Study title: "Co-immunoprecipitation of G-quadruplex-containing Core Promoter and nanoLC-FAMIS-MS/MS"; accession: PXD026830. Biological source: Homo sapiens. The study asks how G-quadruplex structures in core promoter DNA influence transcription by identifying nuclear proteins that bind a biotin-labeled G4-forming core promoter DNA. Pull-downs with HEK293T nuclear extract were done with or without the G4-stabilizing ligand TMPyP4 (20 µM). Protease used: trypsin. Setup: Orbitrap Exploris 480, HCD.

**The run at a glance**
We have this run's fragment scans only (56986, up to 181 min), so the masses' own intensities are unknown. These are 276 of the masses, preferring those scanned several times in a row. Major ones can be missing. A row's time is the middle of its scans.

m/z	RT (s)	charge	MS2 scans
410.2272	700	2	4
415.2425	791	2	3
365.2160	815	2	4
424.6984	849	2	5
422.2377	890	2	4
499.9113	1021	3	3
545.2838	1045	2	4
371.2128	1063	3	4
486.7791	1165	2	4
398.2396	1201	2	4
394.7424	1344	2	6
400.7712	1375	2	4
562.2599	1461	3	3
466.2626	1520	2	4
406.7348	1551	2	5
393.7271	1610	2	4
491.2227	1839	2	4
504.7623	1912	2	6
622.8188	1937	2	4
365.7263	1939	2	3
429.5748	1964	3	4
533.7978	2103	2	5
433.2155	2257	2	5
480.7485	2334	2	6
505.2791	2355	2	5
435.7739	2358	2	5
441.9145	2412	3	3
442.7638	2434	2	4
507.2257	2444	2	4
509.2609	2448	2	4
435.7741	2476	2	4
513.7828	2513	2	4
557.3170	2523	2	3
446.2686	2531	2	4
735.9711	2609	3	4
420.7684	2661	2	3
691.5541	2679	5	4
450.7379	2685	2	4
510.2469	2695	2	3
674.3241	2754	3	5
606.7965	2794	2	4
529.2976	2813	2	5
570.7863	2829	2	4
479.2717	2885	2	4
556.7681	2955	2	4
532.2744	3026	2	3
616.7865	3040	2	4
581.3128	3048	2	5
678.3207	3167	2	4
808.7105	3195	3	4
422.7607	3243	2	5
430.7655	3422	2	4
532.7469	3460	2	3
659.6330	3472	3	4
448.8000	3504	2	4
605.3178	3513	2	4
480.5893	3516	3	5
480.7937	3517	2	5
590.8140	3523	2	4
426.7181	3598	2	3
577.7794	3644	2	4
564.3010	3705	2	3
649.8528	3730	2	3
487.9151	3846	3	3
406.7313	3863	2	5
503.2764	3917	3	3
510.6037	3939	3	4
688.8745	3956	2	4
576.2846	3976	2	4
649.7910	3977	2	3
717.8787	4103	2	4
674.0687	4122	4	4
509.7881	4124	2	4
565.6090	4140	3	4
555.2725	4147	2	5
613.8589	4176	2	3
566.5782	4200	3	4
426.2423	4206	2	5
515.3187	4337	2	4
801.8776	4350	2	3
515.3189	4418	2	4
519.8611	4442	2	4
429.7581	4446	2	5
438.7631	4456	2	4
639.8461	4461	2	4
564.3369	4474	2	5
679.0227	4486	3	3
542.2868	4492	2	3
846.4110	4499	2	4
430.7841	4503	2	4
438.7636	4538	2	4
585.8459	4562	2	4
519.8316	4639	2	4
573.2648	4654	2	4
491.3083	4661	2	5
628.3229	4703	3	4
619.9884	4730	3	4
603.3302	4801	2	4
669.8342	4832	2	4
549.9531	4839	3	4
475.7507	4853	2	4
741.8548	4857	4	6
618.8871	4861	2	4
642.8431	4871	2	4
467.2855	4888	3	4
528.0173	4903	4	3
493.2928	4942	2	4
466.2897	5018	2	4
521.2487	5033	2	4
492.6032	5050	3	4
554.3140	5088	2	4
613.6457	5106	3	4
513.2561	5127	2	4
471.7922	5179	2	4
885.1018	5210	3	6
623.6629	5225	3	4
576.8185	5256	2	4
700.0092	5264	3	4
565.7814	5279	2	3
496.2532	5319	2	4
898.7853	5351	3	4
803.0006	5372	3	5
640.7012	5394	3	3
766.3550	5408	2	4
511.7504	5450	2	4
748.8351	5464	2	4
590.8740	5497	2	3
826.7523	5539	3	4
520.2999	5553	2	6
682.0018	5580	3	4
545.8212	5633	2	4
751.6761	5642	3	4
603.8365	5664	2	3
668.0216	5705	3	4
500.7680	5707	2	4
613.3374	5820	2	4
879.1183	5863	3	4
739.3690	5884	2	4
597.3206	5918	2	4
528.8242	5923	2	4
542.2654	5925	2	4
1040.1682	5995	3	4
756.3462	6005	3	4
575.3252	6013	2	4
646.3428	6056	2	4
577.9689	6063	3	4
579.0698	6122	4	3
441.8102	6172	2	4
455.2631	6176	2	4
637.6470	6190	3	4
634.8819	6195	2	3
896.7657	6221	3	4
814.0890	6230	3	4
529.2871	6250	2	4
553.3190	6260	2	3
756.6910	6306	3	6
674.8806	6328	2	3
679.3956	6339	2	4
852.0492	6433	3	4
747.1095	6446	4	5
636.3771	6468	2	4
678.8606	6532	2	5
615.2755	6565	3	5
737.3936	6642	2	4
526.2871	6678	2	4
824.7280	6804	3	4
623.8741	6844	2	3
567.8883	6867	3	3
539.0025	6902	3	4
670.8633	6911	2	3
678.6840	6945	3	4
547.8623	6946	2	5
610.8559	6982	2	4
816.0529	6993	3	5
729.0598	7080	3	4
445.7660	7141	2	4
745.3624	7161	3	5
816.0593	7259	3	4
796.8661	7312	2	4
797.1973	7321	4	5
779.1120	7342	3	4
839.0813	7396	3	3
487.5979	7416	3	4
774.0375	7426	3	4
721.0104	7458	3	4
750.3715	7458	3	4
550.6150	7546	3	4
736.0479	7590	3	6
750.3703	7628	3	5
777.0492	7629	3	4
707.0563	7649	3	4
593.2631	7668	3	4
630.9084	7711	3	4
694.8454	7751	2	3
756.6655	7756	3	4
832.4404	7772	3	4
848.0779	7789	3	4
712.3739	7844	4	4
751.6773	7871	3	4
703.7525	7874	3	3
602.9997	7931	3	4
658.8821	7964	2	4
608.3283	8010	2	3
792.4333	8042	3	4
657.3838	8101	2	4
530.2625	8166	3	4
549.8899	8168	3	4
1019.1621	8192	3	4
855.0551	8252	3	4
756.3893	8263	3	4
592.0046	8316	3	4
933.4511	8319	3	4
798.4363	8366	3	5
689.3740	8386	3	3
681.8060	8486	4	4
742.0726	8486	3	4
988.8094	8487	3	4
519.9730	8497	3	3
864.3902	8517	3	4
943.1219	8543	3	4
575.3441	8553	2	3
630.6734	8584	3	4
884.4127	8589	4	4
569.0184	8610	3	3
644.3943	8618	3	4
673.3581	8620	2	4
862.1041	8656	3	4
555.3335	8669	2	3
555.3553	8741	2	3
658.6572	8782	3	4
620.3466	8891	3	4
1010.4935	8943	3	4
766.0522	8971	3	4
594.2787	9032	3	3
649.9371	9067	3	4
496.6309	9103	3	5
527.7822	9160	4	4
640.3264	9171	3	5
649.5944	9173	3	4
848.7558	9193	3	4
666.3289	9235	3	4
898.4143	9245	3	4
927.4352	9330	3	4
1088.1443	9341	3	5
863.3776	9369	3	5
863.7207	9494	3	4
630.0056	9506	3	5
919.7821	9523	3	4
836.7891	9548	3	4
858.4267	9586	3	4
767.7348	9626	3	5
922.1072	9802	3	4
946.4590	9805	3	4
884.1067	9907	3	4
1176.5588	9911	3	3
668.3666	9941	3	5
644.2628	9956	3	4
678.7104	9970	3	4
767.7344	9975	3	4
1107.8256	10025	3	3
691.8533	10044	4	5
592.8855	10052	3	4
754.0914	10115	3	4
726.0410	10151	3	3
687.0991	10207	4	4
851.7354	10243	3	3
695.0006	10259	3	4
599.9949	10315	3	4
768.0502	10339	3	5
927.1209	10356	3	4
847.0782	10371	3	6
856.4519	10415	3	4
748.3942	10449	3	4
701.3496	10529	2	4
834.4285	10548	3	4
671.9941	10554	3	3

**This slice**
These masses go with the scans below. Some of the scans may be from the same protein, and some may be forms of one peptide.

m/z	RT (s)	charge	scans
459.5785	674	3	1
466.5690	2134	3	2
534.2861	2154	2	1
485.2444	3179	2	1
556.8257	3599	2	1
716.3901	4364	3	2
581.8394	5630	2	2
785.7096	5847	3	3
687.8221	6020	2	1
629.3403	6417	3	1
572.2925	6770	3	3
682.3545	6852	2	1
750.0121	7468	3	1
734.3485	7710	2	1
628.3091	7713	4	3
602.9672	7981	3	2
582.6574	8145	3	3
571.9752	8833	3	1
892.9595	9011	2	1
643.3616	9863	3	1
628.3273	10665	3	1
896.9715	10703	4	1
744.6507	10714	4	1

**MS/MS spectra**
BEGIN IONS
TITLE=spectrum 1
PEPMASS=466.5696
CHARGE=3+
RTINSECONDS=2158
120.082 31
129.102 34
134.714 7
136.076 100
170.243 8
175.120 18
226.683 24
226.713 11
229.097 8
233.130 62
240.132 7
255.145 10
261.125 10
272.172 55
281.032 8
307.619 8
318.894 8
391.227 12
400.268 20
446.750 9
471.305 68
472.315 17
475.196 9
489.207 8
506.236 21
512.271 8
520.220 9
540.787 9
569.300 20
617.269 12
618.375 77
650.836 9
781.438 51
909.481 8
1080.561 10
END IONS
Annotation:
136.08,Y immonium
618.38,y5
471.31,y4
233.13,a2
272.17,y2
781.44,y6
120.08,F immonium
400.27,y3
569.30,y11^2+
175.12,y1
391.23,y6^2+
617.27,b7
255.15,y2-NH3
1080.56,y10
261.13,b2
540.79,y10^2+
650.84,y12^2+
512.27,y9^2+
489.21,b6
909.48,y7
First choice: PYGGGGQYFAKPR, 99%

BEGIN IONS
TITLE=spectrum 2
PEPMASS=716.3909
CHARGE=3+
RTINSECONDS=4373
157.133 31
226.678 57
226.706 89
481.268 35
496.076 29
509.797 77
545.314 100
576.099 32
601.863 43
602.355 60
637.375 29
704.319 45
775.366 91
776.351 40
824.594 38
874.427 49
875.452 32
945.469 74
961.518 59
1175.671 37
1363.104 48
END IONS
Annotation:
545.31,b12^2+
775.37,y7
509.80,b11^2+
945.47,y9
961.52,y20^2+
874.43,y8
704.32,y6
601.86,b13^2+
637.38,b14^2+
First choice: KPPARPSAAAAAIAVAAAEEER, 90%

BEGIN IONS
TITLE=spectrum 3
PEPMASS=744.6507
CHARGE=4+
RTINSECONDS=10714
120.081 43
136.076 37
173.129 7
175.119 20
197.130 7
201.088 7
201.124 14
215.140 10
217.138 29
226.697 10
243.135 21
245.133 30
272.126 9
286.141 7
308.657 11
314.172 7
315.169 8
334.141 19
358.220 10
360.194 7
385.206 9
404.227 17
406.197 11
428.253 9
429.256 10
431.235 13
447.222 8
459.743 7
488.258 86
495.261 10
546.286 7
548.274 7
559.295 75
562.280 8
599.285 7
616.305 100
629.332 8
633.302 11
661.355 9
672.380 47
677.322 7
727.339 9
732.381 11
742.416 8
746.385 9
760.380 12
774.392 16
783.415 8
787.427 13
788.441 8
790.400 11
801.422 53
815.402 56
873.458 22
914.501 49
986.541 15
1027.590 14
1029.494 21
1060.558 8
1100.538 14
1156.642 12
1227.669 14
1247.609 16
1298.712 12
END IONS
Annotation:
488.26,y5
559.30,y6
801.42,y8
914.50,y9
672.38,y7
136.08,Y immonium
243.14,IE internal
175.12,y1
201.12,b2
1027.59,y10
1227.67,y12
431.24,y4
1156.64,y11
1298.71,y13
406.20,IEY internal
215.14,IE-CO internal
385.21,LAAE internal
428.25,b5
272.13,AAE internal
315.17,SVGA internal
1060.56,b11
783.42,y8-H2O
197.13,PV internal
314.17,AEI internal
173.13,a2
360.19,PVY internal
201.09,AE internal
First choice: ISVGAPVYMAAVIEYLAAEILELAGNAAR, 99%
Probable co-eluting peptide: MLIAMVDVIFADVAQPDQTR (3+, m/z 745.05): b2 245.13, y3 404.23, b4 429.26, y5 616.31, b7 774.39, y7 815.40, b8 873.46, b9 986.54, y9 1029.49, y10 1100.54, y11 1247.61

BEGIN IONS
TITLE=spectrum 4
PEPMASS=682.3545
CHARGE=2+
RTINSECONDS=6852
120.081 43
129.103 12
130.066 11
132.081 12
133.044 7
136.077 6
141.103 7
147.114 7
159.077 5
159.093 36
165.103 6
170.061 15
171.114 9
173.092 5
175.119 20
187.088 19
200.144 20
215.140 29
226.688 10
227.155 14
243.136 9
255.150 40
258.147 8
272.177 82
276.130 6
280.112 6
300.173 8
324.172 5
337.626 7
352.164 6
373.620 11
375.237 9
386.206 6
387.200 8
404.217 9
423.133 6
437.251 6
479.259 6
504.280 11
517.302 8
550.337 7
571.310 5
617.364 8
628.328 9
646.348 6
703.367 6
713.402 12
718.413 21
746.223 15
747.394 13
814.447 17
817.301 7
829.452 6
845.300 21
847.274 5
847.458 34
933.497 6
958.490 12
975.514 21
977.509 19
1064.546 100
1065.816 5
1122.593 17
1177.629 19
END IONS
Annotation:
1064.55,y8
272.18,a2
159.09,W immonium
175.12,y1
1177.63,y9
977.51,y7
814.45,y6
713.40,y5
387.20,b3
300.17,b2
550.34,y4
136.08,Y immonium
437.25,y3
First choice: WISYTYLYVR, 99%

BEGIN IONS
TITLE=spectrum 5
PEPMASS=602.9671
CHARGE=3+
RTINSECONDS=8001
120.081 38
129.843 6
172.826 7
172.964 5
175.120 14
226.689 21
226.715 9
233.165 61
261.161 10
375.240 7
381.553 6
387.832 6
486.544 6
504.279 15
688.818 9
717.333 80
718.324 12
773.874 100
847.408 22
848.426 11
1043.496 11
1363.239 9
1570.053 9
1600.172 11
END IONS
Annotation:
773.87,y14^2+
717.33,y13^2+
233.17,a2
120.08,F immonium
847.41,y15^2+
504.28,y4
175.12,y1
261.16,b2
688.82,y12^2+
375.24,y3
First choice: LFIGGLSFETTDESLR plus a sodium ion in place of a proton (+21.982 Da), site not determined, 40%

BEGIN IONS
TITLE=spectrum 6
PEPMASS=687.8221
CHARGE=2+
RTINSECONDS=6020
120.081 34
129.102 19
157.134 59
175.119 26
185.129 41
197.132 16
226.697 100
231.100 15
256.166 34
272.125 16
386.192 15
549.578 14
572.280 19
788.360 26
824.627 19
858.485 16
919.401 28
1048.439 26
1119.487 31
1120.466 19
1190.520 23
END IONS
Annotation:
157.13,a2
185.13,b2
256.17,b3
120.08,F immonium
1119.49,y9
919.40,y7
175.12,y1
1048.44,y8
788.36,y6
1190.52,y10
572.28,y4
272.13,AAE internal
First choice: ALAAEMTDYFSR, 99%

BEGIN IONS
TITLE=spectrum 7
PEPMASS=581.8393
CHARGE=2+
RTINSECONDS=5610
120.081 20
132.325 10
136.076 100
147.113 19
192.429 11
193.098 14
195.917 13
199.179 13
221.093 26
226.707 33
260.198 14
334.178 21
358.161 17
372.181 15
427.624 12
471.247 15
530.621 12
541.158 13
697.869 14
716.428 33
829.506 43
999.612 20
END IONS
Annotation:
136.08,Y immonium
829.51,y7
716.43,y6
221.09,b2
334.18,b3
999.61,y9
147.11,y1
358.16,EEV internal
471.25,IEEV internal
193.10,a2
260.20,y2
First choice: YGIIEEVVIK, 99%

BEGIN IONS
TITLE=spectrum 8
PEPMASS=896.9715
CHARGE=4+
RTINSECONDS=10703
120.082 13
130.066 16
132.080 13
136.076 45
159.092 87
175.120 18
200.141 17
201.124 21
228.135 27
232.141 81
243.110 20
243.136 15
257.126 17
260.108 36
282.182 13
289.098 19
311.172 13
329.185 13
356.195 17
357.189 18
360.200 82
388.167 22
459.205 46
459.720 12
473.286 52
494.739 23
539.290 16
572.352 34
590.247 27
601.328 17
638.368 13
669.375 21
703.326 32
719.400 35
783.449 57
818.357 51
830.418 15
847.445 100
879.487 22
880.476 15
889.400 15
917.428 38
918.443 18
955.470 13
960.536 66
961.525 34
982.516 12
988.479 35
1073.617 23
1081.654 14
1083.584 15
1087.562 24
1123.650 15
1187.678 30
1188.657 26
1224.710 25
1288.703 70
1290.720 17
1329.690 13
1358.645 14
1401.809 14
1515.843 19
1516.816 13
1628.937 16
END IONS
Annotation:
847.45,y7
159.09,W immonium
360.20,y3
232.14,y2
1288.70,y11
960.54,y8
783.45,y7-CH4SO
473.29,y4
818.36,b7
459.21,b4
917.43,b8
260.11,b2
988.48,b9
719.40,y6
572.35,y5
703.33,b6
1187.68,y10
228.14,LN internal
590.25,b5
1224.71,y11-CH4SO
1073.62,y9
388.17,b3
201.12,VT internal
243.11,NQ internal
289.10,C[Carbamidomethyl]Q internal
1515.84,y13
175.12,y1
200.14,LN-CO internal
1290.72,y23-NH3^2+
356.20,VAAN internal
257.13,AAN internal
1628.94,y14
830.42,y7-NH3
1401.81,y12
1358.65,b13
329.19,NIT internal
311.17,NIT-H2O internal
First choice: VC[Carbamidomethyl]QAMLDVAANQGWLVTVLNITNLIQM[Oxidation]VIQGR, 99%

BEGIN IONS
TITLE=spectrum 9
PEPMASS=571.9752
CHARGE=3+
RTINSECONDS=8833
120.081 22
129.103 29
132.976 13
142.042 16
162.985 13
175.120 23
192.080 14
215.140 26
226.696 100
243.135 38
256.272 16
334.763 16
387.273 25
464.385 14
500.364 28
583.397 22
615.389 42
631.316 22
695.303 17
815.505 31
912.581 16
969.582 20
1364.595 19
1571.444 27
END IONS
Annotation:
615.39,y5
243.14,b2
815.51,y7
500.36,y4
215.14,a2
387.27,y3
175.12,y1
969.58,y9
First choice: IELEEMGPSLDLVLR, 99%

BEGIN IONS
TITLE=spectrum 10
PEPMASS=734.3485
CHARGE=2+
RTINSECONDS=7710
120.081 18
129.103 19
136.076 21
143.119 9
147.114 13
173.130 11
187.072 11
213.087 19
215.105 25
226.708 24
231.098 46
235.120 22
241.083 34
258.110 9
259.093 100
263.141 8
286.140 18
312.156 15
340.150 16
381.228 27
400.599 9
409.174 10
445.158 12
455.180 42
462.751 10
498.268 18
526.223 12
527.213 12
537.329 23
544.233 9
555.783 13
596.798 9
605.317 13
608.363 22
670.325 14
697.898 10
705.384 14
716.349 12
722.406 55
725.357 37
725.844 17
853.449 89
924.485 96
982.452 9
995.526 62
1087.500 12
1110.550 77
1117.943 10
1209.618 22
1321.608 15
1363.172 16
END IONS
Annotation:
259.09,b2
924.49,y8
853.45,y7
1110.55,y10
995.53,y9
722.41,y6
231.10,a2
455.18,b4-H2O
725.36,precursor-H2O^2+
241.08,b2-H2O
381.23,y3
215.11,VD internal
537.33,y4
1209.62,y11
235.12,PH internal
608.36,y5
129.10,y1-H2O
498.27,y9^2+
286.14,VDA internal
725.84,precursor-NH3^2+
340.15,b3-H2O
1321.61,b12
705.38,y6-NH3
605.32,y11^2+
555.78,y10^2+
147.11,y1
1087.50,b10
526.22,b5-H2O
187.07,DA internal
462.75,y8^2+
258.11,DAA internal
544.23,b5
596.80,y11-NH3^2+
First choice: EEVDAAMNARPHK, 90%

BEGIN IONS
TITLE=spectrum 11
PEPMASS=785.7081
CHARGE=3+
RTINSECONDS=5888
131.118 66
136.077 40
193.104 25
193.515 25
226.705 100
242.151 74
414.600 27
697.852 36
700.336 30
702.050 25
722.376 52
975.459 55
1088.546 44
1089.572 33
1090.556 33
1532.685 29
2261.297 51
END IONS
Annotation: none
First choice: no reliable match

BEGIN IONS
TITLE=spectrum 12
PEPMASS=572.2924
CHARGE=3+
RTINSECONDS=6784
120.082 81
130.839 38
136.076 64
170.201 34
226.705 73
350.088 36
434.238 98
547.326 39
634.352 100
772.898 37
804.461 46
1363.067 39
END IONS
Annotation:
634.35,y6
434.24,y4
120.08,F immonium
136.08,Y immonium
804.46,y8
547.33,y5
First choice: FVDEGSLYGLSIATSR, 90%

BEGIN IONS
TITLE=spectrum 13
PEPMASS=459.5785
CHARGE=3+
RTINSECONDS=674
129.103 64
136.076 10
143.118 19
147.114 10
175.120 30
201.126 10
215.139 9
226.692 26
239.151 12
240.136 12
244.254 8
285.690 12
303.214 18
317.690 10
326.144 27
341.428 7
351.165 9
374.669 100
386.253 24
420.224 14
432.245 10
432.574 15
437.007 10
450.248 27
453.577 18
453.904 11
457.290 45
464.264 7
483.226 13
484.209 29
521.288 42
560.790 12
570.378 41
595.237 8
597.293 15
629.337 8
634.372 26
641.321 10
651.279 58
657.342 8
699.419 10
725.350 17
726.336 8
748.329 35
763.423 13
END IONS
Annotation:
457.29,y4-CH4SO
521.29,y4
570.38,y5-CH4SO
175.12,y1
484.21,b4-NH3
450.25,y3
634.37,y5
386.25,y3-CH4SO
453.58,precursor-H2O^3+
303.21,y2
725.35,b6-H2O
597.29,b5-NH3
483.23,b4-H2O
763.42,y6
285.69,y5-CH4SO^2+
239.15,b2-H2O
560.79,y9^2+
240.14,b2-NH3
453.90,precursor-NH3^3+
699.42,y6-CH4SO
317.69,y5^2+
726.34,b6-NH3
First choice: QKEDLELAM[Oxidation]KR, 99%

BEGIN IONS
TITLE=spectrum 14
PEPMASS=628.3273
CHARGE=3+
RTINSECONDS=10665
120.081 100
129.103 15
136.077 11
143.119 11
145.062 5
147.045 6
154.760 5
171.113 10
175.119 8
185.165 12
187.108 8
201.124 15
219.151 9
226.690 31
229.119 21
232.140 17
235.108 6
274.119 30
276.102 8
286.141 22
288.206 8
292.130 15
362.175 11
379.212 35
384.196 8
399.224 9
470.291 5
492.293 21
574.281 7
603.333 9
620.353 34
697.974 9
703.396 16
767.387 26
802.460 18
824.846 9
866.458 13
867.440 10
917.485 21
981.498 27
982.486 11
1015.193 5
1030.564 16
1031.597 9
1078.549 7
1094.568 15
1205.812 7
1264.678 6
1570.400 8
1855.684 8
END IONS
Annotation:
120.08,F immonium
379.21,y3
620.35,y5
274.12,b3-H2O
981.50,y8
767.39,y6
286.14,DLG internal
917.49,y8-CH4SO
492.29,y4
229.12,DL internal
802.46,y7-CH4SO
232.14,y2
1030.56,y9-CH4SO
1094.57,y9
201.12,DL-CO internal
292.13,b3
866.46,y7
143.12,LG-CO internal
171.11,LG internal
603.33,y5-NH3
399.22,DLGI internal
276.10,M[Oxidation]Q internal
175.12,y1
384.20,y6^2+
235.11,SF internal
1264.68,y11
145.06,b2
First choice: GSFVDLGILDVM[Oxidation]QIFGR, 99%

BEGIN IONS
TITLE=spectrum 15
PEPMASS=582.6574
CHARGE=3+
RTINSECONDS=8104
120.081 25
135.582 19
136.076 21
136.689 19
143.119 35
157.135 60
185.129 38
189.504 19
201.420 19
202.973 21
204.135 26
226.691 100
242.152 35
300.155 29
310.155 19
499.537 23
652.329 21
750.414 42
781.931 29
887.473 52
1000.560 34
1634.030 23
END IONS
Annotation:
157.14,a2
887.47,y8
750.41,y7
185.13,b2
242.15,b3
1000.56,y9
300.16,GLE internal
204.14,y2
120.08,F immonium
136.08,Y immonium
First choice: LAGLEYVLHFTALNGK, 90%

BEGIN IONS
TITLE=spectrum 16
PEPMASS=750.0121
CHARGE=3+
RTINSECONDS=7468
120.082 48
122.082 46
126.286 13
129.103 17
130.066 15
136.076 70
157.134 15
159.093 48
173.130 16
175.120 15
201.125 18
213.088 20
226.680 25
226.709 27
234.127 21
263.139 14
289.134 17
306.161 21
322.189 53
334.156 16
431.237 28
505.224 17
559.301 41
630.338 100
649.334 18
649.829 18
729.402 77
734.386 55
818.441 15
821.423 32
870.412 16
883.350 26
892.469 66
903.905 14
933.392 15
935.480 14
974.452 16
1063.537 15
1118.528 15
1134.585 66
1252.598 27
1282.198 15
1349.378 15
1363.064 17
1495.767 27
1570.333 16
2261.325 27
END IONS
Annotation:
630.34,y6
729.40,y7
136.08,Y immonium
892.47,y8
120.08,F immonium
559.30,y5
431.24,y4
1252.60,y12
883.35,b8
175.12,y1
First choice: GEM[Oxidation]DSFSLISDSAYVAQNAAR, 90%

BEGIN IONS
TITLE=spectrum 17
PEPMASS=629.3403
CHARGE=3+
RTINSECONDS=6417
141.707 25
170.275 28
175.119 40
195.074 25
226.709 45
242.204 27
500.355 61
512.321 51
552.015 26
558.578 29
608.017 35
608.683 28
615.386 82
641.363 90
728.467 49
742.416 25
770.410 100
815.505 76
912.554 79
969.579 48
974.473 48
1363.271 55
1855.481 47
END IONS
Relative to scan 9, this peptide measures about 172.10 Da heavier. Shared peaks include scan 9's y1, y4, y5, y7 and y9.
Annotation:
770.41,b6
641.36,b5
615.39,y5
912.55,y8
815.51,y7
500.36,y4
512.32,b4
728.47,y6
969.58,y9
974.47,b8
175.12,y1
742.42,a6
First choice: RIELEEM[Oxidation]GPSLDLVLR, 99%

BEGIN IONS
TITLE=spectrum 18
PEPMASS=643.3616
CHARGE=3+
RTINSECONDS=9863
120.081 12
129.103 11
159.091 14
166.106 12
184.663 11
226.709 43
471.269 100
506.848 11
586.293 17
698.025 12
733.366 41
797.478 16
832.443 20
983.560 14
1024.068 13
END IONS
Annotation:
471.27,y4
733.37,y6
586.29,y5
797.48,b7
159.09,W immonium
983.56,b8
120.08,F immonium
First choice: LKIDVIDWLVFDPAQR, 90%

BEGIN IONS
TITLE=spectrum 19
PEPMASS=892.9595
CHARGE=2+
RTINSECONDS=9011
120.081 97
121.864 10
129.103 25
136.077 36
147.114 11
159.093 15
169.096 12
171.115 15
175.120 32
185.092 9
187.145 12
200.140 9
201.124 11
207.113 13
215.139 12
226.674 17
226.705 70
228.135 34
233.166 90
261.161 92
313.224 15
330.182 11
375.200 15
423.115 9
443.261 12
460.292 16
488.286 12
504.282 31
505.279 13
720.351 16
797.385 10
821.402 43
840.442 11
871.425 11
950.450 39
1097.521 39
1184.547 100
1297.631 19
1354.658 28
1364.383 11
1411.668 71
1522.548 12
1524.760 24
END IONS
Annotation:
1184.55,y10
120.08,F immonium
261.16,b2
233.17,a2
1411.67,y13
821.40,y7
1097.52,y9
950.45,y8
228.14,IGG internal
175.12,y1
504.28,y4
1354.66,y12
1524.76,y14
1297.63,y11
720.35,y6
460.29,a5
171.12,IG internal
488.29,b5
201.12,LS internal
First choice: LFIGGLSFETTDESLR, 99%

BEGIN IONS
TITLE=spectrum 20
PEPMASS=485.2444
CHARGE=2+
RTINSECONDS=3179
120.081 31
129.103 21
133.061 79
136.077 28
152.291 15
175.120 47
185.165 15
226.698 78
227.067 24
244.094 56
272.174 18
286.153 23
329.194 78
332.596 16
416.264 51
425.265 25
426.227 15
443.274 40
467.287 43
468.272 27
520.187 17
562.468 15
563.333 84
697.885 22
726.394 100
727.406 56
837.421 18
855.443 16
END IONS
Annotation:
726.39,y5
563.33,y4
244.09,b2
416.26,y3
175.12,y1
120.08,F immonium
136.08,Y immonium
227.07,b2-NH3
286.15,y2-NH3
First choice: DQYFLQR, 90%

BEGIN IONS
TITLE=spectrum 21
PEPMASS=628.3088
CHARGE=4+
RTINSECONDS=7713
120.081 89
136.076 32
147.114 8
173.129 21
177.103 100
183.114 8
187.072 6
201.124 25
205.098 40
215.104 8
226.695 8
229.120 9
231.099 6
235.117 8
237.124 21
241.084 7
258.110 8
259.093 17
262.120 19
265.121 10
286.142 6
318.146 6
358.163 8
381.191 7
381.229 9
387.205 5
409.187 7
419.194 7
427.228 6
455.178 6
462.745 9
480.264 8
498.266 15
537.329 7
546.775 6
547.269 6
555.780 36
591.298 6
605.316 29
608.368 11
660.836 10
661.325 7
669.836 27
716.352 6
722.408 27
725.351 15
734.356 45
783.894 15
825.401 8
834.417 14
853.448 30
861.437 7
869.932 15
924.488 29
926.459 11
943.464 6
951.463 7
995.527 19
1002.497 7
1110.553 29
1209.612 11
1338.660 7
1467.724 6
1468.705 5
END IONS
Compared with scan 10, this peptide measures about 1042.52 Da heavier. The peaks in common include that scan's y8, y8^2+, y9, y9^2+, y10, y10^2+, y11 and y11^2+.
Annotation:
177.10,a2
120.08,F immonium
734.36,y13^2+
205.10,b2
555.78,y10^2+
136.08,Y immonium
853.45,y7
605.32,y11^2+
924.49,y8
1110.55,y10
669.84,y12^2+
722.41,y6
201.12,VT internal
237.12,TY-CO internal
173.13,VT-CO internal
262.12,b3
995.53,y9
259.09,EE internal
869.93,y16^2+
783.89,y14^2+
498.27,y9^2+
725.35,y13-H2O^2+
834.42,y15^2+
608.37,y5
1209.61,y11
265.12,TY internal
660.84,y12-H2O^2+
462.75,y8^2+
229.12,VE internal
381.23,y3
183.11,VT-H2O internal
147.11,y1
215.10,VD internal
358.16,VEE internal
825.40,b8-H2O
258.11,DAA internal
409.19,b4
1338.66,y12
951.46,y17^2+
241.08,EE-H2O internal
661.33,y12-NH3^2+
537.33,y4
1467.72,y13
547.27,y10-NH3^2+
591.30,b6-H2O
546.78,y10-H2O^2+
187.07,DA internal
427.23,y7^2+
231.10,EE-CO internal
286.14,VDA internal
First choice: GFGFVTYATVEEVDAAMNARPHK, 99%

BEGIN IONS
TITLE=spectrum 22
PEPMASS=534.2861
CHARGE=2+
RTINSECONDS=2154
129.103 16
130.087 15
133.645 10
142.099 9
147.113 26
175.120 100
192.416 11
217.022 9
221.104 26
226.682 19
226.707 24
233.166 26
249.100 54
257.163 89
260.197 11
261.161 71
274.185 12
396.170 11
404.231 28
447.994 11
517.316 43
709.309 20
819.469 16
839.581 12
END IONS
Annotation:
249.10,b2
221.10,a2
147.11,y1
709.31,b6
819.47,y7
129.10,y1-H2O
130.09,y1-NH3
260.20,y2
396.17,b3
First choice: [Gln->pyro-Glu]-QHFQQGVIK, 90%

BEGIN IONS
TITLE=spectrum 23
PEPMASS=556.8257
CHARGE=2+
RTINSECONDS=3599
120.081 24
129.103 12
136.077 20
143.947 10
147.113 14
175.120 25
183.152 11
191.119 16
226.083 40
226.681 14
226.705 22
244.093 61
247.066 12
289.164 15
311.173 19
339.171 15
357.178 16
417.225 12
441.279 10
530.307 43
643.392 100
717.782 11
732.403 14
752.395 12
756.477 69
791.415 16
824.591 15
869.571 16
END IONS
Annotation:
643.39,y5
756.48,y6
244.09,b2
530.31,y4
226.08,b2-H2O
175.12,y1
357.18,b3
339.17,b3-H2O
First choice: DQLLLQNIR, 95%

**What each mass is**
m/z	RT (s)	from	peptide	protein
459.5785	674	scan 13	QKEDLELAM[Oxidation]KR	STK10
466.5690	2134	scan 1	PYGGGGQYFAKPR	HNRNPA1
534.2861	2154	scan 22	[Gln->pyro-Glu]-QHFQQGVIK	ASCC3
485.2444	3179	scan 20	DQYFLQR	STK10
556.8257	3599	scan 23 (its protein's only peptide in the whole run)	DQLLLQNIR	NCAPD3 (rests on one peptide)
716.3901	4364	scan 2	KPPARPSAAAAAIAVAAAEEER	UTP18
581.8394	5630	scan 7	YGIIEEVVIK	RBM15B
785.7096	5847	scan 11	unassigned	-
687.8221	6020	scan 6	ALAAEMTDYFSR	ASCC3
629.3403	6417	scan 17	RIELEEM[Oxidation]GPSLDLVLR	RPF2
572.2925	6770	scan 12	FVDEGSLYGLSIATSR	UTP18
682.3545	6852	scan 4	WISYTYLYVR	ASCC3
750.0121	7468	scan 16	GEM[Oxidation]DSFSLISDSAYVAQNAAR	ASCC3
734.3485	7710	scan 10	EEVDAAMNARPHK	HNRNPA1 (or a close relative)
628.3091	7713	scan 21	GFGFVTYATVEEVDAAMNARPHK	HNRNPA1 (or a close relative)
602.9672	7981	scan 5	LFIGGLSFETTDESLR with a sodium ion in place of a proton (+21.982 Da); the site is not settled (only a guess)	HNRNPA1 (or a close relative), if the peptide is right
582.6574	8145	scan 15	LAGLEYVLHFTALNGK	RPF2
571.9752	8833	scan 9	IELEEMGPSLDLVLR	RPF2
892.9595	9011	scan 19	LFIGGLSFETTDESLR	HNRNPA1 (or a close relative)
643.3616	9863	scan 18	LKIDVIDWLVFDPAQR	NUP107
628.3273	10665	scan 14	GSFVDLGILDVM[Oxidation]QIFGR	ASCC3
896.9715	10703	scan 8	VC[Carbamidomethyl]QAMLDVAANQGWLVTVLNITNLIQM[Oxidation]VIQGR	ASCC3
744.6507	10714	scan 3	ISVGAPVYMAAVIEYLAAEILELAGNAAR	MACROH2A2

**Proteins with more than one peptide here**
- Scans 1, 10, 19 and 21: 4 peptides of Heterogeneous nuclear ribonucleoprotein A1 (HNRNPA1, P09651). These scans cover residues 16-31, 56-78 and 340-352 of its 372 residues. 3 of the peptides could also come from a close relative. Scan 5 may belong here too.
- Scans 2 and 12: 2 peptides of U3 small nucleolar RNA-associated protein 18 homolog (UTP18, Q9Y5J1). These scans cover residues 49-70 and 420-435 of its 556 residues.
- Scans 4, 6, 8, 14, 16 and 22: 6 peptides of Activating signal cointegrator 1 complex subunit 3 (ASCC3, Q8N3C0). These scans cover residues 519-527, 541-552, 836-852, 916-925, 1068-1088 and 1923-1954 of its 2202 residues.
- Scans 9, 15 and 17: 3 peptides of Ribosome production factor 2 homolog (RPF2, Q9H7B2). These scans cover residues 177-192 and 211-226 of its 306 residues.
- Scans 13 and 20: 2 peptides of Serine/threonine-protein kinase 10 (STK10, O94804). These scans cover residues 702-712 and 764-770 of its 968 residues.